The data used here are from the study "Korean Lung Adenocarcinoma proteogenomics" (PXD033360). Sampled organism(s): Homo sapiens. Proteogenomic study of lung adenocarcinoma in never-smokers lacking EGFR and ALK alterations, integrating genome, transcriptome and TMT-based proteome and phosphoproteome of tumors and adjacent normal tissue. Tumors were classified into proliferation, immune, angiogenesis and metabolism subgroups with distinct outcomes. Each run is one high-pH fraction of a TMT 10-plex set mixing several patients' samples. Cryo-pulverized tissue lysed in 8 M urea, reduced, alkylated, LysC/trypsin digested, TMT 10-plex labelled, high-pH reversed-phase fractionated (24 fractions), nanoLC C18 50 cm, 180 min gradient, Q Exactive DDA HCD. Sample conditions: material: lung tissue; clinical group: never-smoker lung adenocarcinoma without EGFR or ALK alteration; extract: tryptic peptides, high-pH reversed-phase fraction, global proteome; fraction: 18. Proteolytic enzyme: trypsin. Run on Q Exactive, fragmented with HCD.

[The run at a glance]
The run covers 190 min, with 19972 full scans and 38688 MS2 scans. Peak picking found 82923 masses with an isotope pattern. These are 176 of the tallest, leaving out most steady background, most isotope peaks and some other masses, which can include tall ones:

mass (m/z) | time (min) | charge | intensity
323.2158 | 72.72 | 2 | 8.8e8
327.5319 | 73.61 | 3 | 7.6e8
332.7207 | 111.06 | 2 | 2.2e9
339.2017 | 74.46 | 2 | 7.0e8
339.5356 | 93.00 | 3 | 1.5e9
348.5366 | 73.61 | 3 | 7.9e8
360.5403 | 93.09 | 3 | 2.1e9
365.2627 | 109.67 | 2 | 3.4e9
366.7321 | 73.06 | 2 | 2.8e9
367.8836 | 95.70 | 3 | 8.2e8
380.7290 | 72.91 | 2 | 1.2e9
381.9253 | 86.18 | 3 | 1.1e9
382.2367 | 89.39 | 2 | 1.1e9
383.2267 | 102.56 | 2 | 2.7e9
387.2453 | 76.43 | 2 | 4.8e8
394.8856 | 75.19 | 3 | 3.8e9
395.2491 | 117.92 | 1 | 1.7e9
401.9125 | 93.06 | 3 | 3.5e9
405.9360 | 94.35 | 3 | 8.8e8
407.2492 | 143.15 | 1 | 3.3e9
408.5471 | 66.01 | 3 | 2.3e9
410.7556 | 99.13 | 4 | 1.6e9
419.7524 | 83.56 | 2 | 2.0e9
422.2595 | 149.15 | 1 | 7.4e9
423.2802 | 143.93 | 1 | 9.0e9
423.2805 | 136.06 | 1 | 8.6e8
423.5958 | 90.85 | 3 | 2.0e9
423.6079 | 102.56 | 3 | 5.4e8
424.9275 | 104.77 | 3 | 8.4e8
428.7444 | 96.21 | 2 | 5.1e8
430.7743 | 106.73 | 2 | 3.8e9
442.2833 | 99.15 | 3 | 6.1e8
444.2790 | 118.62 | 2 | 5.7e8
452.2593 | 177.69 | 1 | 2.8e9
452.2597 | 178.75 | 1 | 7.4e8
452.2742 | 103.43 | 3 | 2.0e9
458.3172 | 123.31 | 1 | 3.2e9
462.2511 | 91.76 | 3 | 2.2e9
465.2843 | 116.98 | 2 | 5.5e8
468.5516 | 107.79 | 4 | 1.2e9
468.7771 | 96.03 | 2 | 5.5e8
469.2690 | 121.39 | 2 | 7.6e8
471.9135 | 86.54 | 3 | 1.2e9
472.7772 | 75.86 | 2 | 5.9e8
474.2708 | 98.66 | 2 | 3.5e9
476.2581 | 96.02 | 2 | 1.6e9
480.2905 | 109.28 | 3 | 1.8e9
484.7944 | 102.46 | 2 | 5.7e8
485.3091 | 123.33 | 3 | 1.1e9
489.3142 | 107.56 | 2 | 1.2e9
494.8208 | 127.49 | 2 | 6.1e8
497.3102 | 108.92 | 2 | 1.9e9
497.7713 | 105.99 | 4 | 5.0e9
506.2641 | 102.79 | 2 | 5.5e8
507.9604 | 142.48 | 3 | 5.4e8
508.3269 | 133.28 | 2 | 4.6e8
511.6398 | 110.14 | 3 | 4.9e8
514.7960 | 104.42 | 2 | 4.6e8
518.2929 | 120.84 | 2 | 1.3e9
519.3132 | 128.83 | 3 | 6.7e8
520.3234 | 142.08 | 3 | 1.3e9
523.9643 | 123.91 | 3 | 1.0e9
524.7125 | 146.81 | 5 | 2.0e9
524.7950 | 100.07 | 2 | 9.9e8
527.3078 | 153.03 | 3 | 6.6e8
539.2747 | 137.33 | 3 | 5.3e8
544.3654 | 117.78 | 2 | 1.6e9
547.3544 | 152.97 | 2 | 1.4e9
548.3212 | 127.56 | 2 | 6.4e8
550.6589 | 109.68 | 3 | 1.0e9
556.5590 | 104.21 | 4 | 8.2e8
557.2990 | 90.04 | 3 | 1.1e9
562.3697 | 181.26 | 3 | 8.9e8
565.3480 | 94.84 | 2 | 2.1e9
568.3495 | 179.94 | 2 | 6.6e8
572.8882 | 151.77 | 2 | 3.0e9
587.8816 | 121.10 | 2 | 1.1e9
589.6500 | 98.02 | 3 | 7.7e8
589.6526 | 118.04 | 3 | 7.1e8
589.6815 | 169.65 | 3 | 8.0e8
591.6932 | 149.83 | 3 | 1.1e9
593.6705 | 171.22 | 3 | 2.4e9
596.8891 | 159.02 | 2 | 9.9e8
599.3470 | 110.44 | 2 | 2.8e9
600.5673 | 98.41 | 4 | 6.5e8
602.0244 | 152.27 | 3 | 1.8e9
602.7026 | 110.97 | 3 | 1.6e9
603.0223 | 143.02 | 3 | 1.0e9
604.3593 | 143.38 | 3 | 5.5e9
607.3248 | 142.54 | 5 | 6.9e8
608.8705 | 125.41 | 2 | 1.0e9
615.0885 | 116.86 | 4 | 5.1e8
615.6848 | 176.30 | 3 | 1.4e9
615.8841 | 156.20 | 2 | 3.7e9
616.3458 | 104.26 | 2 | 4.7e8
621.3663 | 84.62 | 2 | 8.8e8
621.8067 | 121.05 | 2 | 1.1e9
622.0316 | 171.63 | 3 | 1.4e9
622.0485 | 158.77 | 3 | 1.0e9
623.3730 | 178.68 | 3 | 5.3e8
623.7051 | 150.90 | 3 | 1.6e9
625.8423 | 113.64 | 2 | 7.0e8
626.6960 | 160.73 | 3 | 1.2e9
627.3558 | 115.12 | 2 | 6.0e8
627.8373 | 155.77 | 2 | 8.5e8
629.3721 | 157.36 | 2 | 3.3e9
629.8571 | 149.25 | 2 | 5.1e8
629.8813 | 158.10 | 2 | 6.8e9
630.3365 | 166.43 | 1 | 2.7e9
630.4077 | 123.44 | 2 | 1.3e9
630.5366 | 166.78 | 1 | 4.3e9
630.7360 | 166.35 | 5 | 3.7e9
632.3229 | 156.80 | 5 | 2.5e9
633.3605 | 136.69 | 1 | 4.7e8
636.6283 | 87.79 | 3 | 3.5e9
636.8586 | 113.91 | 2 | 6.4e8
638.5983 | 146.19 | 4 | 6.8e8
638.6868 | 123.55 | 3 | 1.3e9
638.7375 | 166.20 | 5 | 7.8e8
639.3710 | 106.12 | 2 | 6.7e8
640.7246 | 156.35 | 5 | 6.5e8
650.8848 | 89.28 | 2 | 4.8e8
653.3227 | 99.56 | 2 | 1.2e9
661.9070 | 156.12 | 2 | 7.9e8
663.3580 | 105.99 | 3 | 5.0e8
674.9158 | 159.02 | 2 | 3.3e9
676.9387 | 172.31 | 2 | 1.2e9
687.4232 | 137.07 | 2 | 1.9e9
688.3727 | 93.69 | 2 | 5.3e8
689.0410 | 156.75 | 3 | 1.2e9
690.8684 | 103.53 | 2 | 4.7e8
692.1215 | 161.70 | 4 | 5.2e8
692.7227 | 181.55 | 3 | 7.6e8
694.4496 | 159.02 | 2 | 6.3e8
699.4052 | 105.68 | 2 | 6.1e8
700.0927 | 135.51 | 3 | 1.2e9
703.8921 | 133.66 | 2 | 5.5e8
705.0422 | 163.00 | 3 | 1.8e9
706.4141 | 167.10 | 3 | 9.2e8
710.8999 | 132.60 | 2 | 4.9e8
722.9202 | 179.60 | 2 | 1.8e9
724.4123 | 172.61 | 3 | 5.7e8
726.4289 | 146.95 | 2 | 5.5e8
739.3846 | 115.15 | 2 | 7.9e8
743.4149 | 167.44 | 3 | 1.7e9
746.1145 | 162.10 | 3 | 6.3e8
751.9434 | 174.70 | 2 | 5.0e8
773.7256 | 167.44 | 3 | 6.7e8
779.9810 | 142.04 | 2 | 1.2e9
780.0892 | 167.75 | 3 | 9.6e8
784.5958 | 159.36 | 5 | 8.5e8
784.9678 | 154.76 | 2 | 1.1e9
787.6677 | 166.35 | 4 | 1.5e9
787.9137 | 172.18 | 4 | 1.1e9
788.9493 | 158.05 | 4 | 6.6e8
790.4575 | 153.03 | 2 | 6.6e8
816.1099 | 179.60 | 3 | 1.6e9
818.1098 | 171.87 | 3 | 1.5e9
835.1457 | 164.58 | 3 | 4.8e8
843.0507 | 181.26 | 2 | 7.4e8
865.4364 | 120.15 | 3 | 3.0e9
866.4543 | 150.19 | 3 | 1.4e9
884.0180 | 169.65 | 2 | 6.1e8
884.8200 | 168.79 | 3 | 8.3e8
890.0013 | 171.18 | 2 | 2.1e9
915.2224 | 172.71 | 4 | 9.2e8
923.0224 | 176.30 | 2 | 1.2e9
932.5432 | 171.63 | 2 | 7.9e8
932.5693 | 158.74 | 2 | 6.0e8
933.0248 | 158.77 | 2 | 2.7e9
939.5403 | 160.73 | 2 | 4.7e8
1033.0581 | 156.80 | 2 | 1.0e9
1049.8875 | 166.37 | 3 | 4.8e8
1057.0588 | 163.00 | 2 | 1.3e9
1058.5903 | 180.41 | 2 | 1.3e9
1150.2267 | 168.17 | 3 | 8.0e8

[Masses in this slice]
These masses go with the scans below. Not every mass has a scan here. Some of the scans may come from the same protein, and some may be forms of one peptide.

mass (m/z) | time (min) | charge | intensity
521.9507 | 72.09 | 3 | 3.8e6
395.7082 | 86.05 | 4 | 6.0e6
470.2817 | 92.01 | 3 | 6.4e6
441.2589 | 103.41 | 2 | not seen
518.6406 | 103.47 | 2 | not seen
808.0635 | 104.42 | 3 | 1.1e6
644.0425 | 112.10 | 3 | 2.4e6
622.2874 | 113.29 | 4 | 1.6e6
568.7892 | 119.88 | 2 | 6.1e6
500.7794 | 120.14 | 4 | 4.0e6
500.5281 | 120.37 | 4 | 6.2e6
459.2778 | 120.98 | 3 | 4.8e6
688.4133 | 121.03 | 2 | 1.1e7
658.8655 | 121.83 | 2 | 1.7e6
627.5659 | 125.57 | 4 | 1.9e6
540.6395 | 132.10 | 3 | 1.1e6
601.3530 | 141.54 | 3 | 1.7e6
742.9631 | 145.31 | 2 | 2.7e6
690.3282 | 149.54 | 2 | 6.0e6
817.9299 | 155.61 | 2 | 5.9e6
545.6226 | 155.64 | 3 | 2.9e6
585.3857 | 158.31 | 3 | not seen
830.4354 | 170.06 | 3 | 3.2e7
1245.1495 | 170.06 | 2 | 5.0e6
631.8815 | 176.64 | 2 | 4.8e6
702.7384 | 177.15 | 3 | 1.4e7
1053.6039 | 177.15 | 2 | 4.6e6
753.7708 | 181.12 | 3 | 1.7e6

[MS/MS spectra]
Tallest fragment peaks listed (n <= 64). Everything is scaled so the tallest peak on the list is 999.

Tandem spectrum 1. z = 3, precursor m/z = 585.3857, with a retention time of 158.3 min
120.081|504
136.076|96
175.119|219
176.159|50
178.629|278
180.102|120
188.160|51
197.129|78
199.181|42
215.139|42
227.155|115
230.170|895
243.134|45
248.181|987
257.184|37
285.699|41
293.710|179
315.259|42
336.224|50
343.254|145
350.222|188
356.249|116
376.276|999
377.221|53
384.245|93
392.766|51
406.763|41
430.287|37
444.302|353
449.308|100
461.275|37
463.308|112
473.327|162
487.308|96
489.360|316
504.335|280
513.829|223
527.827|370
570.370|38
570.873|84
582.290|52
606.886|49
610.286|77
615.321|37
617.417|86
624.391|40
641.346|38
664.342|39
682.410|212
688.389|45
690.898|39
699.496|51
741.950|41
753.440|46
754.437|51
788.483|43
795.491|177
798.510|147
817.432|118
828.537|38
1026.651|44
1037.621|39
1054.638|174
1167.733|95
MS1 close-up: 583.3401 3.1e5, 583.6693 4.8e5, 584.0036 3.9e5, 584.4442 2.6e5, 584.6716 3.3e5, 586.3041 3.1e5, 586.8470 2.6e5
Labelled peaks: y1 (376.28), y2 (489.36), y3²⁺ (293.71), y4 (699.50), y5 (828.54), b3²⁺ (285.70), b4²⁺ (350.22), b5²⁺ (406.76), b6²⁺ (463.31), b7 (1054.64), b7²⁺ (527.83), b8 (1167.73), b4-NH3 (682.41), b5-NH3 (795.49), b7-NH3 (1037.62), a7 (1026.65), cleaved tag (230.17)
Possible identities:
#1 [TMT6plex]-AIREIIELPLK[TMT6plex] via the M+1 peak [firm]

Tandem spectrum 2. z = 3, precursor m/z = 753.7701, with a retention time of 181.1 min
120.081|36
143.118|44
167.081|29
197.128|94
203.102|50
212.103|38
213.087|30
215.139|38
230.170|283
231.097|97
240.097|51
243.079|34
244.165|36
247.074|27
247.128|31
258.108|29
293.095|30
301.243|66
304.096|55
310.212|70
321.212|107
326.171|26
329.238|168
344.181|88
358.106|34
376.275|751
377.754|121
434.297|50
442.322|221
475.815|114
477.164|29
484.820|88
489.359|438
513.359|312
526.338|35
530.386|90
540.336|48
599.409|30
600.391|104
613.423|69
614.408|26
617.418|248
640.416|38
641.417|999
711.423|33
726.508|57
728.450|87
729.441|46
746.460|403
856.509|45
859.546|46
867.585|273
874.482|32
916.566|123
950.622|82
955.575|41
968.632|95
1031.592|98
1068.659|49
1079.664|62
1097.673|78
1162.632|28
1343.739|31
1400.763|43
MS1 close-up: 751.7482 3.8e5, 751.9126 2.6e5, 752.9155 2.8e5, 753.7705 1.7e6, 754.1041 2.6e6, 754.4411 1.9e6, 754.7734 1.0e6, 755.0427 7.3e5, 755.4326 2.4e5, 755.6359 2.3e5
Labelled peaks: y1 (376.28), y2 (489.36), y3 (617.42), y4 (746.46), y5 (859.55), y6 (916.57), y7 (1031.59), y8 (1162.63), b1 (329.24), b2 (442.32), b3 (513.36), b4 (641.42), b6 (867.59), b7 (968.63), b8 (1097.67), b10 (1343.74), b11 (1400.76), y3-H2O (599.41), y3-NH3 (600.39), y4-H2O (728.45), b7-H2O (950.62), b8-H2O (1079.66), a1 (301.24), a4 (613.42), int(LT-H2O) (197.13), int(TE-CO) (203.10), int(TE-H2O) (213.09), int(LT) (215.14), int(TE) (231.10), int(EQ-H2O) (240.10), int(MD) (247.07), int(EQ) (258.11), int(MDG) (304.10), int(LTE-H2O) (326.17), int(LTE) (344.18), int(TEMD) (477.16), cleaved tag (230.17)
Possible identities:
#1 [TMT6plex]-VLAQLLTEMDGIEQLK[TMT6plex] [firm]

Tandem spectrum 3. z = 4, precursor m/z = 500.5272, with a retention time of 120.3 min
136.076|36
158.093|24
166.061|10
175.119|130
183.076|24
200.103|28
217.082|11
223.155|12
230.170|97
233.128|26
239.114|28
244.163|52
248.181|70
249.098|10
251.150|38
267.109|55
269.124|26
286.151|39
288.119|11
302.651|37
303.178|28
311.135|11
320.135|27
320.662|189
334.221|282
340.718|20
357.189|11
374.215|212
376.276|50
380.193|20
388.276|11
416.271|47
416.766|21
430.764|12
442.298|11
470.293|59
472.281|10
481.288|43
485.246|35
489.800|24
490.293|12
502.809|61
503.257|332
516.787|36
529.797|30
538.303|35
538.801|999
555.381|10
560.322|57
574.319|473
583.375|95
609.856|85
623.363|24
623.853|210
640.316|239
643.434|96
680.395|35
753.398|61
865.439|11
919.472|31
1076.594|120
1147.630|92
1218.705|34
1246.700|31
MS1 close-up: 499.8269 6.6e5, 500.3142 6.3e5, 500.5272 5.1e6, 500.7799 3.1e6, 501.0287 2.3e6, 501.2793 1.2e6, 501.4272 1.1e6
Labelled peaks: y1 (175.12), y2 (303.18), y3 (374.22), y4 (503.26), y5 (640.32), y5²⁺ (320.66), y6 (753.40), b2²⁺ (244.16), b5²⁺ (430.76), b6²⁺ (481.29), b7 (1076.59), b7²⁺ (538.80), b8 (1147.63), b8²⁺ (574.32), b9 (1246.70), b9²⁺ (623.85), b10²⁺ (680.40), y1-NH3 (158.09), y2-NH3 (286.15), y3-NH3 (357.19), y4-H2O (485.25), b2-NH3 (470.29), b3-NH3 (583.38), b4-NH3²⁺ (340.72), b6-H2O²⁺ (472.28), b7-H2O²⁺ (529.80), a9 (1218.71), int(AQ) (200.10), int(TD) (217.08), int(LH-CO) (223.16), int(HE-CO) (239.11), int(HE-H2O) (249.10), int(LH) (251.15), int(HE) (267.11), int(TDA) (288.12), int(LHE) (380.19), imm. Y (136.08), cleaved tag (230.17)
Possible identities:
#1 [TMT6plex]-TRLPYTDAVLHEAQR [firm]

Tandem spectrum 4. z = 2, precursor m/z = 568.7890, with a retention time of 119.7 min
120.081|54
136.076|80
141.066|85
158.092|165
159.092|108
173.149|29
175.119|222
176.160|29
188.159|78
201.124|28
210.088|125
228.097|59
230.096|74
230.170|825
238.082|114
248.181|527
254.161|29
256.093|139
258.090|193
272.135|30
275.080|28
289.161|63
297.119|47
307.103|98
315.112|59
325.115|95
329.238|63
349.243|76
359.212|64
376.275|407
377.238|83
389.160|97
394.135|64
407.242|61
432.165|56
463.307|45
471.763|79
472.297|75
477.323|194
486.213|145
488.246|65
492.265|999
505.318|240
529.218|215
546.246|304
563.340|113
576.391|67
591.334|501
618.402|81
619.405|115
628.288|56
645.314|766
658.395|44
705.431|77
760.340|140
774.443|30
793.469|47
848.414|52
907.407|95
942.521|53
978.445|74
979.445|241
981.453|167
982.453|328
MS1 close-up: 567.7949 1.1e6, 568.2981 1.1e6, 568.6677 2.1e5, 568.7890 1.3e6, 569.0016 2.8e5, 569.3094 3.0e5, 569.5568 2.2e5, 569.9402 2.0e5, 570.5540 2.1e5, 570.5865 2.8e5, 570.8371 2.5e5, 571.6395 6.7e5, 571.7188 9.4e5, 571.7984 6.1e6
Labelled peaks: y1 (175.12), y3 (289.16), y5 (546.25), y6 (645.31), y7 (760.34), b1 (377.24), b2 (492.27), b3 (591.33), b5 (848.41), y1-NH3 (158.09), y3-NH3 (272.14), y4-NH3 (432.17), y5-NH3 (529.22), y6-NH3 (628.29), a1 (349.24), a3 (563.34), int(C[Carbamidomethyl]GG) (275.08), int(PC[Carbamidomethyl]G) (315.11), imm. F (120.08), cleaved tag (230.17)
Possible identities:
#1 [TMT6plex]-FDVPC[Carbamidomethyl]GGR [firm]

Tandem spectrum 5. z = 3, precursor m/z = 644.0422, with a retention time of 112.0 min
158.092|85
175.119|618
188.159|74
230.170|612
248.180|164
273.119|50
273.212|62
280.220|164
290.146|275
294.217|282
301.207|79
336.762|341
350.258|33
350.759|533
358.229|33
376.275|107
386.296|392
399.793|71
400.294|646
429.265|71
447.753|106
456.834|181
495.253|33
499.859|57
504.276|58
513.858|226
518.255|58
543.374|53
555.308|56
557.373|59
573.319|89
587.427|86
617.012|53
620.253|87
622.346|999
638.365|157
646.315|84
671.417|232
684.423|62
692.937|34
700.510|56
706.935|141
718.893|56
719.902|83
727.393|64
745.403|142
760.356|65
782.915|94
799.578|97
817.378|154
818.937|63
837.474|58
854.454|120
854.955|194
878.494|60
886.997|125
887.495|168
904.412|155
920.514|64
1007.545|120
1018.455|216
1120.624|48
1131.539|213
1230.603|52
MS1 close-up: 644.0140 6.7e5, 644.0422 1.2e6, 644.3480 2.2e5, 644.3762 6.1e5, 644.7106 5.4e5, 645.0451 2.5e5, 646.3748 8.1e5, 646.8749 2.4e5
Labelled peaks: y1 (175.12), y2 (290.15), y4 (518.26), y6 (646.32), y7 (760.36), y8 (817.38), y9 (904.41), y10 (1018.46), y11 (1131.54), y12 (1230.60), b1 (587.43), b1²⁺ (294.22), b2 (700.51), b2²⁺ (350.76), b3 (799.58), b3²⁺ (400.29), b4²⁺ (456.83), b5²⁺ (513.86), b6²⁺ (557.37), b9²⁺ (671.42), b10²⁺ (706.94), y1-NH3 (158.09), y2-NH3 (273.12), parent-NH3³⁺ (638.37), cleaved tag (230.17)
Possible identities:
#1 [TMT6plex]-K[TMT6plex]LVINSGNGAVEDR [firm]

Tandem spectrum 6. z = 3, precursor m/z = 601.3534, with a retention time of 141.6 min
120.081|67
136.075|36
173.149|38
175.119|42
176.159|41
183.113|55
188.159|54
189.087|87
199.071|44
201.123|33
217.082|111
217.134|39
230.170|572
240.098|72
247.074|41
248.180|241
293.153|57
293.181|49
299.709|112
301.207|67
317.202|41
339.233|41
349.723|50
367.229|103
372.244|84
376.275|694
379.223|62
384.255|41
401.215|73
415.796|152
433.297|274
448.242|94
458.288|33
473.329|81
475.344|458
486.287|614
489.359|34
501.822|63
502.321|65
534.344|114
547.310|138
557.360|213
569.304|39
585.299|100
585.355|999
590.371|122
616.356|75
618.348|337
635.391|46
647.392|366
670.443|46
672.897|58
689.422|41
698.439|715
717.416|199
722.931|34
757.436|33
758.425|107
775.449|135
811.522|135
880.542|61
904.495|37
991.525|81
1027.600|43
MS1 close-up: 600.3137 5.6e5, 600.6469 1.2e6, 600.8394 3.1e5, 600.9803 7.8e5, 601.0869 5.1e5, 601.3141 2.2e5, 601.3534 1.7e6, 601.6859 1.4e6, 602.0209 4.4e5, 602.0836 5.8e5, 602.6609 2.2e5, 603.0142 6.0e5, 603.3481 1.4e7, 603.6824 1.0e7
Labelled peaks: y1 (376.28), y2 (475.34), y3 (590.37), y4 (647.39), y5 (775.45), y6 (904.50), y7 (991.53), b1 (301.21), b2 (372.24), b3 (486.29), b4 (585.36), b5 (698.44), b6 (811.52), b8 (1027.60), y5-H2O (757.44), y5-NH3 (758.43), y5-H2O²⁺ (379.22), b7-H2O (880.54), a3 (458.29), a4 (557.36), a5 (670.44), int(LS-H2O) (183.11), int(SE-CO) (189.09), int(SE-H2O) (199.07), int(LS) (201.12), int(SE) (217.08), cleaved tag (230.17)
Possible identities:
#1 [TMT6plex]-AANVLLSEQGDVK[TMT6plex] [firm]
Likely co-fragmented peptide: [TMT6plex]-SMVAVMDSDTTGK[TMT6plex] [z=3] - y2 (433.30), b2 (448.24), y3 (534.34), b3 (547.31), b4 (618.35), y4 (635.39), b5 (717.42)

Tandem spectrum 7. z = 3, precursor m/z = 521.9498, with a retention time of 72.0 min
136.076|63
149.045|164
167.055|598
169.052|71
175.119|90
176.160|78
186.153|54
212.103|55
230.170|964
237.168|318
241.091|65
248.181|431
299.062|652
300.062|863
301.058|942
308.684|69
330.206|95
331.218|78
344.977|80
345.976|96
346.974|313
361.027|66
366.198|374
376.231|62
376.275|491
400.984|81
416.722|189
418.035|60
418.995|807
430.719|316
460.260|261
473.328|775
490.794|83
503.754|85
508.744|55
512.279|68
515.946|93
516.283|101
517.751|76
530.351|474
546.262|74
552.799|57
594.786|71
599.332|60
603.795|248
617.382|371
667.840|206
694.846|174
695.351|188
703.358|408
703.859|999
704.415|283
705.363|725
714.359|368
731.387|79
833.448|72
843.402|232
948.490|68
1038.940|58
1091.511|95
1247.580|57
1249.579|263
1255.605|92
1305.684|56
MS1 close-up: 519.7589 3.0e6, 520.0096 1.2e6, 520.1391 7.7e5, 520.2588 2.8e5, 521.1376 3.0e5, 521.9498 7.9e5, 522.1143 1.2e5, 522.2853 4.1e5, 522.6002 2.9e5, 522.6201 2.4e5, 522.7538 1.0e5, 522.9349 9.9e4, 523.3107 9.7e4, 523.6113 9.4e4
Labelled peaks: y1 (376.28), y2 (473.33), y2²⁺ (237.17), y3 (530.35), y4 (617.38), y5 (704.42), y6 (833.45), y7 (948.49), y8²⁺ (552.80), b1 (331.22), b2 (460.26), b3²⁺ (308.68), b4 (731.39), b4²⁺ (366.20), b5²⁺ (430.72), b7²⁺ (517.75), b8 (1091.51), b8²⁺ (546.26), b9²⁺ (594.79), b3-NH3 (599.33), b4-NH3 (714.36), b5-NH3 (843.40), b7-H2O²⁺ (508.74), parent-H2O³⁺ (515.95), cleaved tag (230.17), parent-H2O³⁺ iso1 (516.28)
Possible identities:
#1 [TMT6plex]-TERDESSGPK[TMT6plex] [firm]

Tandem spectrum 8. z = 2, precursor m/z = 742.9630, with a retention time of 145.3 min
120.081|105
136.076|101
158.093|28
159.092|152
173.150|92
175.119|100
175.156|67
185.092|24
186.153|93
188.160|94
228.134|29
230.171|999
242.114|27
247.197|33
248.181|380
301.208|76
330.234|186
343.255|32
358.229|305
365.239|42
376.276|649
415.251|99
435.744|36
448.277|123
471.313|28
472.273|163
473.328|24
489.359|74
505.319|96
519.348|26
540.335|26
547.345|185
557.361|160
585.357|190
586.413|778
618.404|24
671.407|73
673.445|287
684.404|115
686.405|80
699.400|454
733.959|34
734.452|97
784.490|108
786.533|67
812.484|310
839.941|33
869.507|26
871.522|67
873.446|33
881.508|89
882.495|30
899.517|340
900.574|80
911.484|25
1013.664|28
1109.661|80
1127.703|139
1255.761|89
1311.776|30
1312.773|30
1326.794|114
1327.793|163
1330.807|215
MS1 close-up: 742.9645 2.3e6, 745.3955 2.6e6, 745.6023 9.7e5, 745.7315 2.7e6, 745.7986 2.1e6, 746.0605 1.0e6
Labelled peaks: y1 (376.28), y2 (489.36), y3 (586.41), y4 (673.45), y5 (786.53), y6 (900.57), y7 (1013.66), y9 (1127.70), b1 (358.23), b2 (415.25), b3 (472.27), b4 (585.36), b5 (699.40), b6 (812.48), b7 (899.52), b9 (1109.66), b7-H2O (881.51), b7-NH3 (882.50), a1 (330.23), a4 (557.36), a5 (671.41), a6 (784.49), a7 (871.52), parent-H2O²⁺ (733.96), parent-NH3²⁺ (734.45), int(SP) (185.09), int(LN) (228.13), cleaved tag (230.17)
Possible identities:
#1 [TMT6plex]-QGGLNLSPLK[TMT6plex] [firm]

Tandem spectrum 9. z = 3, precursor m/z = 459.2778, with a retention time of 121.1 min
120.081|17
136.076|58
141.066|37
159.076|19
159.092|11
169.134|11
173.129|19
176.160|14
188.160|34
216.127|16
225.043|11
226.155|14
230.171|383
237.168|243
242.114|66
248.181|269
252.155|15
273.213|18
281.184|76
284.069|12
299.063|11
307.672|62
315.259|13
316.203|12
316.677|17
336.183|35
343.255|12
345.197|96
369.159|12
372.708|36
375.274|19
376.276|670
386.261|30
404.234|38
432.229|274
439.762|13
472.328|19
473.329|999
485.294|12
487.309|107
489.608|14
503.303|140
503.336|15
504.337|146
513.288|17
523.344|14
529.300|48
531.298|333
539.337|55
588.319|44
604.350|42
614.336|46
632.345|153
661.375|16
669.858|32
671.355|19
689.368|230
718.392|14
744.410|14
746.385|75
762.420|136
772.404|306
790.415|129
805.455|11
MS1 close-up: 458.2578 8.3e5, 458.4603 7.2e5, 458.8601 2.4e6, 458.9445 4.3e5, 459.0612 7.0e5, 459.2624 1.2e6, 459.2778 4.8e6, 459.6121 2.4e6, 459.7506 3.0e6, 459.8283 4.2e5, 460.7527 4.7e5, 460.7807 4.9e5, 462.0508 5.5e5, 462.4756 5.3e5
Labelled peaks: y1 (376.28), y2 (473.33), y2²⁺ (237.17), b1 (345.20), b2 (432.23), b3 (531.30), b4 (632.35), b5 (689.37), b6 (790.42), b3-H2O (513.29), b4-H2O (614.34), b5-H2O (671.36), b6-H2O (772.40), a2 (404.23), a3 (503.30), a4 (604.35), a5 (661.38), a6 (762.42), int(TG-H2O) (141.07), int(TG) (159.08), cleaved tag (230.17)
Possible identities:
#1 [TMT6plex]-DSVTGTLPK[TMT6plex] [firm]

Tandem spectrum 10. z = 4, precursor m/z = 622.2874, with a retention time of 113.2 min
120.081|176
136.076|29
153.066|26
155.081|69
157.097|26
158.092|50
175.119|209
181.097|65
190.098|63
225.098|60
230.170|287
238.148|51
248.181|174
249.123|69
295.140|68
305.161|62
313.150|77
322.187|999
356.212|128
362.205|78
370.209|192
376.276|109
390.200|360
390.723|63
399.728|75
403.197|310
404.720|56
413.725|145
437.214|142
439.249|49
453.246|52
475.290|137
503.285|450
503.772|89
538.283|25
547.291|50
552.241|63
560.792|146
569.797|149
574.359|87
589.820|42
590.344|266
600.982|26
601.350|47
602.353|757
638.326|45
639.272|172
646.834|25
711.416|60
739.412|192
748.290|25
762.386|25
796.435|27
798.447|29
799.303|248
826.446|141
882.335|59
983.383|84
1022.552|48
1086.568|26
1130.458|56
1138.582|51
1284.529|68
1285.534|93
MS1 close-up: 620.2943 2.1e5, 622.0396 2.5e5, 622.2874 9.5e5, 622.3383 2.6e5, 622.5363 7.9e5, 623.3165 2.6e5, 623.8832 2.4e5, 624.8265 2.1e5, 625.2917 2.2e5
Labelled peaks: y1 (175.12), y2 (322.19), y3 (437.21), y4 (552.24), y5 (639.27), y6 (799.30), b1 (390.20), b2 (503.29), b3 (602.35), b4 (739.41), b4²⁺ (370.21), b5 (826.45), b5²⁺ (413.73), b8 (1138.58), b8²⁺ (569.80), b10²⁺ (646.83), y1-NH3 (158.09), y2-NH3 (305.16), y7-H2O (882.34), y8-CH4SO (983.38), y9-CH4SO (1130.46), y11-CH4SO (1284.53), b5-H2O²⁺ (404.72), b6-H2O²⁺ (453.25), b7-H2O²⁺ (503.77), b8-H2O²⁺ (560.79), b10-NH3²⁺ (638.33), a1 (362.21), a2 (475.29), a3 (574.36), a4 (711.42), a5 (798.45), int(PG) (155.08), int(HS) (225.10), int(PTN-H2O) (295.14), int(PTN) (313.15), imm. F (120.08), cleaved tag (230.17), y11-CH4SO iso1 (1285.53)
Possible identities:
#1 [TMT6plex]-C[Carbamidomethyl]IVHSPTNPGFM[Oxidation]TC[Carbamidomethyl]SDDFR [good]

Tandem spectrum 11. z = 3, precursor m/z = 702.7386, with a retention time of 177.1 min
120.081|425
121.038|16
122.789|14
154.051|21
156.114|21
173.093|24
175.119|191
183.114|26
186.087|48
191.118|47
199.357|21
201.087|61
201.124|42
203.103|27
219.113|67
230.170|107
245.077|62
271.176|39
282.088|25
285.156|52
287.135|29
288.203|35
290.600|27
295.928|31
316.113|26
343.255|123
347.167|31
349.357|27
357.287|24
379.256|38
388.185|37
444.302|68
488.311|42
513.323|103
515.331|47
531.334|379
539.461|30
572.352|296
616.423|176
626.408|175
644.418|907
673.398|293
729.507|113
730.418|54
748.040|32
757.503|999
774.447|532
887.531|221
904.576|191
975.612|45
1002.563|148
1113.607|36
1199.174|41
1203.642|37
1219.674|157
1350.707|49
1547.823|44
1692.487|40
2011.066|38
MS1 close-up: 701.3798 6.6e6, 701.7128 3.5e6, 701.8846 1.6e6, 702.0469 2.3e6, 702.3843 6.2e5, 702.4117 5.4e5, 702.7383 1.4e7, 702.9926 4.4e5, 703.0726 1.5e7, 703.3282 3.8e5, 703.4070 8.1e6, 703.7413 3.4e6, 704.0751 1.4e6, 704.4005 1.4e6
Labelled peaks: y1 (175.12), y2 (288.20), y4 (515.33), y5 (572.35), y6 (673.40), y7 (774.45), y8 (887.53), y9 (1002.56), b1 (343.26), b2 (444.30), b3 (531.33), b4 (644.42), b5 (757.50), b6 (904.58), b7 (975.61), b9 (1219.67), y2-NH3 (271.18), b3-H2O (513.32), b4-H2O (626.41), a4 (616.42), a5 (729.51), int(AE-CO) (173.09), int(SI-H2O) (183.11), int(GQ) (186.09), int(FA-CO) (191.12), int(AE) (201.09), int(SI) (201.12), int(TT) (203.10), int(FA) (219.11), int(ED) (245.08), int(GQV) (285.16), int(TGQ) (287.14), int(AED) (316.11), int(TTGQ) (388.19), imm. F (120.08), cleaved tag (230.17)
Possible identities:
#1 [TMT6plex]-LTSIIFAEDITTGQVLR [firm]

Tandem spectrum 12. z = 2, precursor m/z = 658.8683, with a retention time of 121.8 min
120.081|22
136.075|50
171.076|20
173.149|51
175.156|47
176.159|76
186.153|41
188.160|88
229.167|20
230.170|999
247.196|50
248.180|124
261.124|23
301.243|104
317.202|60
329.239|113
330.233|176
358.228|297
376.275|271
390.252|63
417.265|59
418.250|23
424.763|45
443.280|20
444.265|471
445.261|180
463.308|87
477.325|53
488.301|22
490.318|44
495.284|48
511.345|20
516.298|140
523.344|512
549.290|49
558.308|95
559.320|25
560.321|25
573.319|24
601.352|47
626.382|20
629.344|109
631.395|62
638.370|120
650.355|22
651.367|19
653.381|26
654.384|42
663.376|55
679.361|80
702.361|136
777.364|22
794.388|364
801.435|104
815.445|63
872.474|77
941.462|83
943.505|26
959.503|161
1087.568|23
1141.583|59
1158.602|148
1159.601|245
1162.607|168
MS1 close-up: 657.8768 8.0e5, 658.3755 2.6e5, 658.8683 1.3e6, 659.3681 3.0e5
Labelled peaks: y1 (376.28), y2 (523.34), y3 (638.37), y4 (801.44), y5 (872.47), y6 (959.50), b1 (358.23), b2 (445.26), b3 (516.30), b4 (679.36), b5 (794.39), b6 (941.46), b5-NH3 (777.36), a1 (330.23), a2 (417.27), a3 (488.30), a4 (651.37), parent-NH3²⁺ (650.36), imm. F (120.08), imm. Y (136.08), cleaved tag (230.17)
Possible identities:
#1 [TMT6plex]-QSAYDFK[TMT6plex] [firm]

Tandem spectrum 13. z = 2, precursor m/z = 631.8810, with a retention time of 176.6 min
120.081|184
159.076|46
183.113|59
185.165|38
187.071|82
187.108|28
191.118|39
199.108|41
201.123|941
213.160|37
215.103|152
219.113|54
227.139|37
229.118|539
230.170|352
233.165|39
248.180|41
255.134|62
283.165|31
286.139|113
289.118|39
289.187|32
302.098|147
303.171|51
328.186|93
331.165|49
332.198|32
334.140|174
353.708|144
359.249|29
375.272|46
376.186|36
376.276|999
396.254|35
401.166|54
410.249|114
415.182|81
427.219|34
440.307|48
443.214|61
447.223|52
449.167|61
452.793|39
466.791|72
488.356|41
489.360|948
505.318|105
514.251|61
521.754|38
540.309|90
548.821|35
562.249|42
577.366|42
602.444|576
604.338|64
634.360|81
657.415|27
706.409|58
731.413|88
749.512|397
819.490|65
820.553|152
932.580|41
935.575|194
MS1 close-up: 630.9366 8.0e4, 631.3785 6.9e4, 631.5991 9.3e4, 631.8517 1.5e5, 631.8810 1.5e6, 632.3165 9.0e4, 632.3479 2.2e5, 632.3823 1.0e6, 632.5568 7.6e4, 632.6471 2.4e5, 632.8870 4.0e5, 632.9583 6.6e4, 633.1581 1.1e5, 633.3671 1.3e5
Labelled peaks: y1 (376.28), y2 (489.36), y3 (602.44), y4 (749.51), y5 (820.55), y6 (935.58), b2 (229.12), b3 (328.19), b4 (443.21), b5 (514.25), y1-NH3 (359.25), a2 (201.12), int(DA-CO) (159.08), int(LV-CO) (185.17), int(DA) (187.07), int(VD-CO) (187.11), int(AF-CO) (191.12), int(LV) (213.16), int(VD) (215.10), int(AF) (219.11), int(VDA) (286.14), int(AFL) (332.20), int(DAF) (334.14), int(DAFL) (447.22), imm. F (120.08), cleaved tag (230.17)
Possible identities:
#1 DLVDAFLLK[TMT6plex] [firm]

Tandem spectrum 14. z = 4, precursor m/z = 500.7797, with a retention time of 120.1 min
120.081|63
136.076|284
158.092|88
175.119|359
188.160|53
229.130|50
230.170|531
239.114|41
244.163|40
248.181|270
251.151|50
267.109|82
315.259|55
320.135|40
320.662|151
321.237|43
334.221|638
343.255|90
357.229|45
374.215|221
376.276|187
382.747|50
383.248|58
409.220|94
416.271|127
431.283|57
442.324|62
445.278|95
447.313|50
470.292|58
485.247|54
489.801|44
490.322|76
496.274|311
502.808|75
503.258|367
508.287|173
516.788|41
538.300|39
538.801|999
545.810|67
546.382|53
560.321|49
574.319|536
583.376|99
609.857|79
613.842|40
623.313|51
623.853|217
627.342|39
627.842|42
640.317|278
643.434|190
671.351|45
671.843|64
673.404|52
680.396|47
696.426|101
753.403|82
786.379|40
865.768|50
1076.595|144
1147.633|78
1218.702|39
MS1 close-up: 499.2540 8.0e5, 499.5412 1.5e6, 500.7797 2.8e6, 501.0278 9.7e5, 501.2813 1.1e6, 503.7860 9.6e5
Labelled peaks: y1 (175.12), y3 (374.22), y4 (503.26), y5 (640.32), y5²⁺ (320.66), y6 (753.40), b2²⁺ (244.16), b7 (1076.60), b7²⁺ (538.80), b8 (1147.63), b8²⁺ (574.32), b9²⁺ (623.85), b10²⁺ (680.40), y1-NH3 (158.09), y4-H2O (485.25), b2-NH3 (470.29), b3-NH3 (583.38), parent-NH3⁴⁺ (496.27), int(HE-CO) (239.11), int(LH) (251.15), int(HE) (267.11), imm. Y (136.08), cleaved tag (230.17)
Possible identities:
#1 [TMT6plex]-TRLPYTDAVLHEAQR via the M+1 peak [firm]

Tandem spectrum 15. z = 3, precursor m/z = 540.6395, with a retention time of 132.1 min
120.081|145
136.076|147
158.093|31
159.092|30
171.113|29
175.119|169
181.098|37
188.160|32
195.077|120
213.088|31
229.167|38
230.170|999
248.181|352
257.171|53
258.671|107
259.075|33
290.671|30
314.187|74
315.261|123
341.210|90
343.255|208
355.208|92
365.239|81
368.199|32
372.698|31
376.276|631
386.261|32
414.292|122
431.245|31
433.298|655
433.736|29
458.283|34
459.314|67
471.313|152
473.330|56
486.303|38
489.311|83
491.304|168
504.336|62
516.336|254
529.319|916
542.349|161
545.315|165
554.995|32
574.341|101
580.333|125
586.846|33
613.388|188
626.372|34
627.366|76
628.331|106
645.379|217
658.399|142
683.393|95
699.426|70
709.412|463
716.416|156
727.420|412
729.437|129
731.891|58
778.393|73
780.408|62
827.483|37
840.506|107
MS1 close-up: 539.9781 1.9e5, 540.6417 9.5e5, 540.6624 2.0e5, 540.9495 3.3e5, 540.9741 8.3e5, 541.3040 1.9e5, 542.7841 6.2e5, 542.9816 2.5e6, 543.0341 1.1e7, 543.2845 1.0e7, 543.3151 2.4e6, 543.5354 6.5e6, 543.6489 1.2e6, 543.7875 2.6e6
Labelled peaks: y1 (376.28), y2 (433.30), y3 (580.33), y3²⁺ (290.67), y5 (780.41), b1 (343.26), b2 (414.29), b3 (529.32), b4 (626.37), b5 (727.42), b6 (840.51), y3-CH4SO (516.34), y3-CH4SO²⁺ (258.67), y4-CH4SO (645.38), y5-CH4SO (716.42), b5-H2O (709.41), a1 (315.26), a5 (699.43), int(DP) (213.09), cleaved tag (230.17)
Possible identities:
#1 [TMT6plex]-IADPTLAEM[Oxidation]GK[TMT6plex] [firm]

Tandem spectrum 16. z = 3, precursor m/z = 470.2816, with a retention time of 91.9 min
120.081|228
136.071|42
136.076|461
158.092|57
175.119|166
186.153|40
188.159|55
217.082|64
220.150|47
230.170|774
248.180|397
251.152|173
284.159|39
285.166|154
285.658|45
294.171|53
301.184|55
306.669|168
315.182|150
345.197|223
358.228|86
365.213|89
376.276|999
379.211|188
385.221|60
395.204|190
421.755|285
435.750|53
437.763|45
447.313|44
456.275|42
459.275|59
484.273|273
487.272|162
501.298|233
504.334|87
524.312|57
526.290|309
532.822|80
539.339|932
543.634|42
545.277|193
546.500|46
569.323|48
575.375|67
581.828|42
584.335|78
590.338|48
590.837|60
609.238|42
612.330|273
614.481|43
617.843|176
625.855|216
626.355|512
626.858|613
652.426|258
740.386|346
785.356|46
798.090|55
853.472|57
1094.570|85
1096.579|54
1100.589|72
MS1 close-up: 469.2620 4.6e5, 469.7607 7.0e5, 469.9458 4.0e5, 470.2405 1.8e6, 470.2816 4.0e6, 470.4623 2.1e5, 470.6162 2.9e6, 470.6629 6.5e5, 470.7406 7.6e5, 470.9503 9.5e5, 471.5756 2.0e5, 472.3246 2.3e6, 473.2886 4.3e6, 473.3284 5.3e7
Labelled peaks: y1 (376.28), y2 (539.34), y3 (652.43), y6²⁺ (532.82), b1 (345.20), b2 (501.30), b2²⁺ (251.15), b3²⁺ (315.18), b4²⁺ (379.21), b5²⁺ (435.75), y6-NH3²⁺ (524.31), b2-NH3 (484.27), b3-NH3 (612.33), b3-NH3²⁺ (306.67), b4-NH3 (740.39), b5-NH3 (853.47), int(RQ) (285.17), imm. Y (136.08), cleaved tag (230.17)
Possible identities:
#1 [TMT6plex]-DRQQLYK[TMT6plex] [firm]

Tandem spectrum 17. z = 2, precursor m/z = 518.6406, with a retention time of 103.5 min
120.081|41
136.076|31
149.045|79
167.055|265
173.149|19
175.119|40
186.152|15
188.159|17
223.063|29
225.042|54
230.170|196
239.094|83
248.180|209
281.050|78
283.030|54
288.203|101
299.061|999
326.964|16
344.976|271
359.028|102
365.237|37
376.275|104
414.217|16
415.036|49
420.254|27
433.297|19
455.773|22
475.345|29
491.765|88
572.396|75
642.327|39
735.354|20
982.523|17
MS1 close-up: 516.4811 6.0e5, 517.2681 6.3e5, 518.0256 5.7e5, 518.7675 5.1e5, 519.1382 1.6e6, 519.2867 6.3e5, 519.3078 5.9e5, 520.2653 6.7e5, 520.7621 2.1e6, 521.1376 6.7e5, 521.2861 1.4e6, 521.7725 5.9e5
Labelled peaks: nothing assigned
Possible identities: unassigned

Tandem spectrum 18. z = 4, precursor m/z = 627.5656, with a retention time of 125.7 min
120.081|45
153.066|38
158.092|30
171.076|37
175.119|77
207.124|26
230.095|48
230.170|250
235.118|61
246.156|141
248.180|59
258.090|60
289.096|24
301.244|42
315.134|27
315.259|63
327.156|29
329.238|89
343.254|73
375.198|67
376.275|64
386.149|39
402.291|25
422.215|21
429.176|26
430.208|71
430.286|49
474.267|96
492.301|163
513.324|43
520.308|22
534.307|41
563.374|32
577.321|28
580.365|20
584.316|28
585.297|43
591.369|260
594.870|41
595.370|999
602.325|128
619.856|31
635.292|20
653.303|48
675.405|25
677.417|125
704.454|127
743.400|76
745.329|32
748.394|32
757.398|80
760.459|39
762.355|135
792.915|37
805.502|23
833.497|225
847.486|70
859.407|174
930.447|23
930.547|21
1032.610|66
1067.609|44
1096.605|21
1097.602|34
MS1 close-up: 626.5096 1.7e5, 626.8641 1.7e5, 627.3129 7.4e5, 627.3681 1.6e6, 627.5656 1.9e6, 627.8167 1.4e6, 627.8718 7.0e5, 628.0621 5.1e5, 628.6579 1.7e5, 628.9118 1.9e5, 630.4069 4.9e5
Labelled peaks: y1 (175.12), y2 (246.16), y3 (375.20), y4 (474.27), y5 (602.33), y6 (762.36), y7 (859.41), y7²⁺ (430.21), y8 (930.45), b1 (329.24), b2 (492.30), b3 (591.37), b4 (704.45), b5 (833.50), b6 (930.55), b7 (1067.61), b7²⁺ (534.31), y1-NH3 (158.09), y5-H2O (584.32), y5-NH3 (585.30), y6-NH3 (745.33), a1 (301.24), a3 (563.37), a5 (805.50), int(PH-CO) (207.12), int(PC[Carbamidomethyl]-CO) (230.10), int(PH) (235.12), int(PC[Carbamidomethyl]) (258.09), int(C[Carbamidomethyl]Q) (289.10), int(PC[Carbamidomethyl]Q) (386.15), imm. F (120.08), cleaved tag (230.17)
Possible identities:
#1 [TMT6plex]-VYVIEPHSM[Oxidation]EFAPC[Carbamidomethyl]QVEAR [good]

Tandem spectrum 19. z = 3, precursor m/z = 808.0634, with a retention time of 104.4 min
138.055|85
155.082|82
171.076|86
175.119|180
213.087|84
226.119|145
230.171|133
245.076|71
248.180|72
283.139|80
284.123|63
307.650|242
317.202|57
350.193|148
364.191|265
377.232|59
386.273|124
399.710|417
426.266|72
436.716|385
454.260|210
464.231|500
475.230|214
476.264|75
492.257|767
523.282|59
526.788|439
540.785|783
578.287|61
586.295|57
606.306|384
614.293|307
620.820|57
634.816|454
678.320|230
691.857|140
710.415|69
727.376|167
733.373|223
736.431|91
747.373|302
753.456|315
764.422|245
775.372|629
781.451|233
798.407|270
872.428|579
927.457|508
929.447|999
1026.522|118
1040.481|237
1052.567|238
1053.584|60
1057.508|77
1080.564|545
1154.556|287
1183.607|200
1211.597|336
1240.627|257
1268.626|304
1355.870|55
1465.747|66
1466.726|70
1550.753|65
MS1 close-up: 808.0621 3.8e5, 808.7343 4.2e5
Labelled peaks: y1 (175.12), y4 (492.26), y6 (678.32), y7 (775.37), y8 (872.43), y8²⁺ (436.72), y9 (929.45), y10 (1057.51), y11 (1154.56), b1 (386.27), b5 (710.42), b6 (781.45), b8²⁺ (476.26), b9 (1080.56), b9²⁺ (540.79), b10 (1211.60), b10²⁺ (606.31), b11 (1268.63), b11²⁺ (634.82), b13²⁺ (747.37), b14 (1550.75), y4-NH3 (475.23), y10-NH3 (1040.48), b2-NH3 (426.27), b6-NH3 (764.42), a6 (753.46), a9 (1052.57), a10 (1183.61), a11 (1240.63), int(GP) (155.08), int(P[Oxidation]G) (171.08), int(PQ) (226.12), int(GPQ) (283.14), int(PGE) (284.12), cleaved tag (230.17)
Possible identities:
#1 [TMT6plex]-RGPP[Oxidation]GAP[Oxidation]GEMGPQGPPGEP[Oxidation]GFR [fair]

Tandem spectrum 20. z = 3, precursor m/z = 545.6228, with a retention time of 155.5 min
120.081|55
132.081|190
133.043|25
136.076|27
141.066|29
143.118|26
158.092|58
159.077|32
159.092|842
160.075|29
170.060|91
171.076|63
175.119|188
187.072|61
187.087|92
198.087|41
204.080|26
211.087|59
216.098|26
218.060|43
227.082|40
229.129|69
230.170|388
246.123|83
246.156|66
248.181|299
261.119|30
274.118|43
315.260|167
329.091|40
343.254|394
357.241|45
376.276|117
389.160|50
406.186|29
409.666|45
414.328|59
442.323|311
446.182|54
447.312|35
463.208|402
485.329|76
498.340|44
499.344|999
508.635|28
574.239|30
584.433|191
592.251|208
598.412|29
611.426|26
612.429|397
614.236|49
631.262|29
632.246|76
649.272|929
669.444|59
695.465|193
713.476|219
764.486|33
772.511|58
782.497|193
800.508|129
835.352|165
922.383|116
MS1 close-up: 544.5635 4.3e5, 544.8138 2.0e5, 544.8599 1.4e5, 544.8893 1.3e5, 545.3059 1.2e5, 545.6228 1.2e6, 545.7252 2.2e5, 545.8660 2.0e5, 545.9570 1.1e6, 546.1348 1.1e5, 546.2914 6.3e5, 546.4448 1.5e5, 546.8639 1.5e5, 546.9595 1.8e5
Labelled peaks: y1 (175.12), y2 (246.16), y3 (406.19), y4 (463.21), y5 (592.25), y6 (649.27), y7 (835.35), y8 (922.38), b1 (343.25), b2 (442.32), b3 (499.34), b4 (612.43), b5 (713.48), b6 (800.51), y1-NH3 (158.09), y2-NH3 (229.13), y3-NH3 (389.16), y4-NH3 (446.18), y5-H2O (574.24), y6-H2O (631.26), y6-NH3 (632.25), y7-NH3²⁺ (409.67), b5-H2O (695.47), b6-H2O (782.50), a1 (315.26), a2 (414.33), a4 (584.43), a6 (772.51), int(GE-CO) (159.08), int(GE) (187.07), int(GC[Carbamidomethyl]) (218.06), int(SW-CO) (246.12), int(SW) (274.12), imm. C(cam) (133.04), imm. W (159.09), cleaved tag (230.17)
Possible identities:
#1 [TMT6plex]-LVGITSWGEGC[Carbamidomethyl]AR [firm]

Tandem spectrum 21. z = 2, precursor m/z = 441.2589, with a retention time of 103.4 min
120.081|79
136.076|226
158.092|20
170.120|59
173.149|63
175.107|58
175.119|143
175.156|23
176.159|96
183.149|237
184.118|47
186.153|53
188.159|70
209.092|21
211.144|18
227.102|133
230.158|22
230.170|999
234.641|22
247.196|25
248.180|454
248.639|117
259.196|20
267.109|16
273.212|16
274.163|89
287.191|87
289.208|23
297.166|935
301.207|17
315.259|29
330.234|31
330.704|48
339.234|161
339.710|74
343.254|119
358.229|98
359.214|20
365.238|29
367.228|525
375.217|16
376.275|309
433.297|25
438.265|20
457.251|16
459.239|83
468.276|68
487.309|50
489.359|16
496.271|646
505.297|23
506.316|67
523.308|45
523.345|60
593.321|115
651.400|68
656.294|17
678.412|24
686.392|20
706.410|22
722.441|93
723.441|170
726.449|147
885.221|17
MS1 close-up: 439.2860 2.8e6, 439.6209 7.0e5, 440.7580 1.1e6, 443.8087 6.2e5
Labelled peaks: nothing assigned
Possible identities: unidentified

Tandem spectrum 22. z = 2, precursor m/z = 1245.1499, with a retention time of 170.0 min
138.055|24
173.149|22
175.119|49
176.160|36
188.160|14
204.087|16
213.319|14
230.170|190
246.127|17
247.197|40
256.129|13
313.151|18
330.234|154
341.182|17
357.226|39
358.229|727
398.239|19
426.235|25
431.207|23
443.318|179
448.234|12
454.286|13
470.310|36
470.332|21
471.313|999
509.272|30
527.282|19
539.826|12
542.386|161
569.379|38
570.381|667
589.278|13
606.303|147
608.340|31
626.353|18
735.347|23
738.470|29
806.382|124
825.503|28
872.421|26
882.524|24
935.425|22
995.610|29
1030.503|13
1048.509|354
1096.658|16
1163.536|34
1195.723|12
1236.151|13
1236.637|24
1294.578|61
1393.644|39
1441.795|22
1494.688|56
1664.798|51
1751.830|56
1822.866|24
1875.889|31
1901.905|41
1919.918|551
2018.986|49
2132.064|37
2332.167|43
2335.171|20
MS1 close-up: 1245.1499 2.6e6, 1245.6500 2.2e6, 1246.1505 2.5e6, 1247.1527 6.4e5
Labelled peaks: y1 (175.12), y3 (448.23), y5 (606.30), y6 (735.35), y7 (806.38), y8 (935.43), y9 (1048.51), y10 (1163.54), y11 (1294.58), y12 (1393.64), y13 (1494.69), y15 (1664.80), y16 (1751.83), y17 (1822.87), y18 (1919.92), y19 (2018.99), y20 (2132.06), b1 (358.23), b2 (471.31), b3 (570.38), b5 (738.47), b6 (825.50), b7 (882.52), b8 (995.61), b9 (1096.66), b10 (1195.72), b12 (1441.80), y3-NH3 (431.21), y5-NH3 (589.28), y9-H2O (1030.50), y18-H2O (1901.91), b2-NH3 (454.29), a1 (330.23), a2 (443.32), a3 (542.39), parent-H2O²⁺ (1236.15), parent-NH3²⁺ (1236.64), int(PAS) (256.13), int(PASG) (313.15), int(PASGL) (426.24), int(PASGLT) (527.28), cleaved tag (230.17)
Possible identities:
#1 [TMT6plex]-QLVPASGLTVMDLEAEGTC[Carbamidomethyl]LR [firm]

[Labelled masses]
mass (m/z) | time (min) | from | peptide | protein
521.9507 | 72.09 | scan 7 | [TMT6plex]-TERDESSGPK[TMT6plex] | INPP5D
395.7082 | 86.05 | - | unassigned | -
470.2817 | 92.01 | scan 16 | [TMT6plex]-DRQQLYK[TMT6plex] | CSTF1
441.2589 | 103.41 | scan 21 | unassigned | -
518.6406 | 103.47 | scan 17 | unassigned | -
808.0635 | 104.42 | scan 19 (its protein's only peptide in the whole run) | [TMT6plex]-RGPP[Oxidation]GAP[Oxidation]GEMGPQGPPGEP[Oxidation]GFR (uncertain) | COL4A2, if the peptide is right (rests on one peptide)
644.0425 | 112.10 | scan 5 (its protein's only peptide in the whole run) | [TMT6plex]-K[TMT6plex]LVINSGNGAVEDR | CD44 (rests on one peptide)
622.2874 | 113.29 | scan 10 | [TMT6plex]-C[Carbamidomethyl]IVHSPTNPGFM[Oxidation]TC[Carbamidomethyl]SDDFR | CSTF1
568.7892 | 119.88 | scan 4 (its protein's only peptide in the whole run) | [TMT6plex]-FDVPC[Carbamidomethyl]GGR | COL4A2 (rests on one peptide)
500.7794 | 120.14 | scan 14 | [TMT6plex]-TRLPYTDAVLHEAQR via the M+1 peak | CYP2S1
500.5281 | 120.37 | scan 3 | [TMT6plex]-TRLPYTDAVLHEAQR | CYP2S1
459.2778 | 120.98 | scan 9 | [TMT6plex]-DSVTGTLPK[TMT6plex] | KLKB1
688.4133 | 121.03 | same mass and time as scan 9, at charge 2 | [TMT6plex]-DSVTGTLPK[TMT6plex] | KLKB1
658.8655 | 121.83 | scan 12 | [TMT6plex]-QSAYDFK[TMT6plex] | STK25
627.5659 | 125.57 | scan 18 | [TMT6plex]-VYVIEPHSM[Oxidation]EFAPC[Carbamidomethyl]QVEAR | NUP210
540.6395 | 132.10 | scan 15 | [TMT6plex]-IADPTLAEM[Oxidation]GK[TMT6plex] | PDXDC1 (or a close relative)
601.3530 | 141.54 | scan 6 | [TMT6plex]-AANVLLSEQGDVK[TMT6plex] | STK25 (or a close relative)
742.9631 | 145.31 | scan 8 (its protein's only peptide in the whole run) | [TMT6plex]-QGGLNLSPLK[TMT6plex] | CMSS1 (rests on one peptide)
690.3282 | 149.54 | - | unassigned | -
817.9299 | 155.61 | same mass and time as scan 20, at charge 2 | [TMT6plex]-LVGITSWGEGC[Carbamidomethyl]AR | KLKB1
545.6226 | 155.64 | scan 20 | [TMT6plex]-LVGITSWGEGC[Carbamidomethyl]AR | KLKB1
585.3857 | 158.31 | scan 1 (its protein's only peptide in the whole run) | [TMT6plex]-AIREIIELPLK[TMT6plex] via the M+1 peak | AFG2A (rests on one peptide)
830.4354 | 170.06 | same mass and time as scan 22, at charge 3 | [TMT6plex]-QLVPASGLTVMDLEAEGTC[Carbamidomethyl]LR | PDXDC1 (or a close relative)
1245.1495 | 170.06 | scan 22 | [TMT6plex]-QLVPASGLTVMDLEAEGTC[Carbamidomethyl]LR | PDXDC1 (or a close relative)
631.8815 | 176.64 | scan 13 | DLVDAFLLK[TMT6plex] | CYP2S1
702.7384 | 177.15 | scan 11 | [TMT6plex]-LTSIIFAEDITTGQVLR | NUP210
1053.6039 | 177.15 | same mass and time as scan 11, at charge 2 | [TMT6plex]-LTSIIFAEDITTGQVLR | NUP210
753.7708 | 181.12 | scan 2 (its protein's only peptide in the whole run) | [TMT6plex]-VLAQLLTEMDGIEQLK[TMT6plex] | AFG2A (rests on one peptide)

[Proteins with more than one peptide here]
- Scans 1 and 2: 2 peptides of ATPase family gene 2 protein homolog A (AFG2A, Q8NB90). These scans cover residues 364-374 and 749-764 of its 893 residues.
- Scans 3, 13 and 14: 2 peptides of Cytochrome P450 2S1 (CYP2S1, Q96SQ9). These scans cover residues 267-275 and 348-362 of its 504 residues.
- Scans 6 and 12: 2 peptides of Serine/threonine-protein kinase 25 (STK25, O00506). These scans cover residues 143-155 and 189-195 of its 426 residues. 1 of the peptides could also come from a close relative.
- Scans 9 and 20: 2 peptides of Plasma kallikrein (KLKB1, P03952). These scans cover residues 81-89 and 592-604 of its 638 residues.
- Scans 10 and 16: 2 peptides of Cleavage stimulation factor subunit 1 (CSTF1, Q05048). These scans cover residues 10-16 and 402-420 of its 431 residues.
- Scans 11 and 18: 2 peptides of Nuclear pore membrane glycoprotein 210 (NUP210, Q8TEM1). These scans cover residues 92-108 and 530-548 of its 1887 residues.
- Scans 15 and 22: 2 peptides of Pyridoxal-dependent decarboxylase domain-containing protein 1 (PDXDC1, Q6P996). These scans cover residues 8-18 and 438-458 of its 788 residues. Each could also come from a close relative.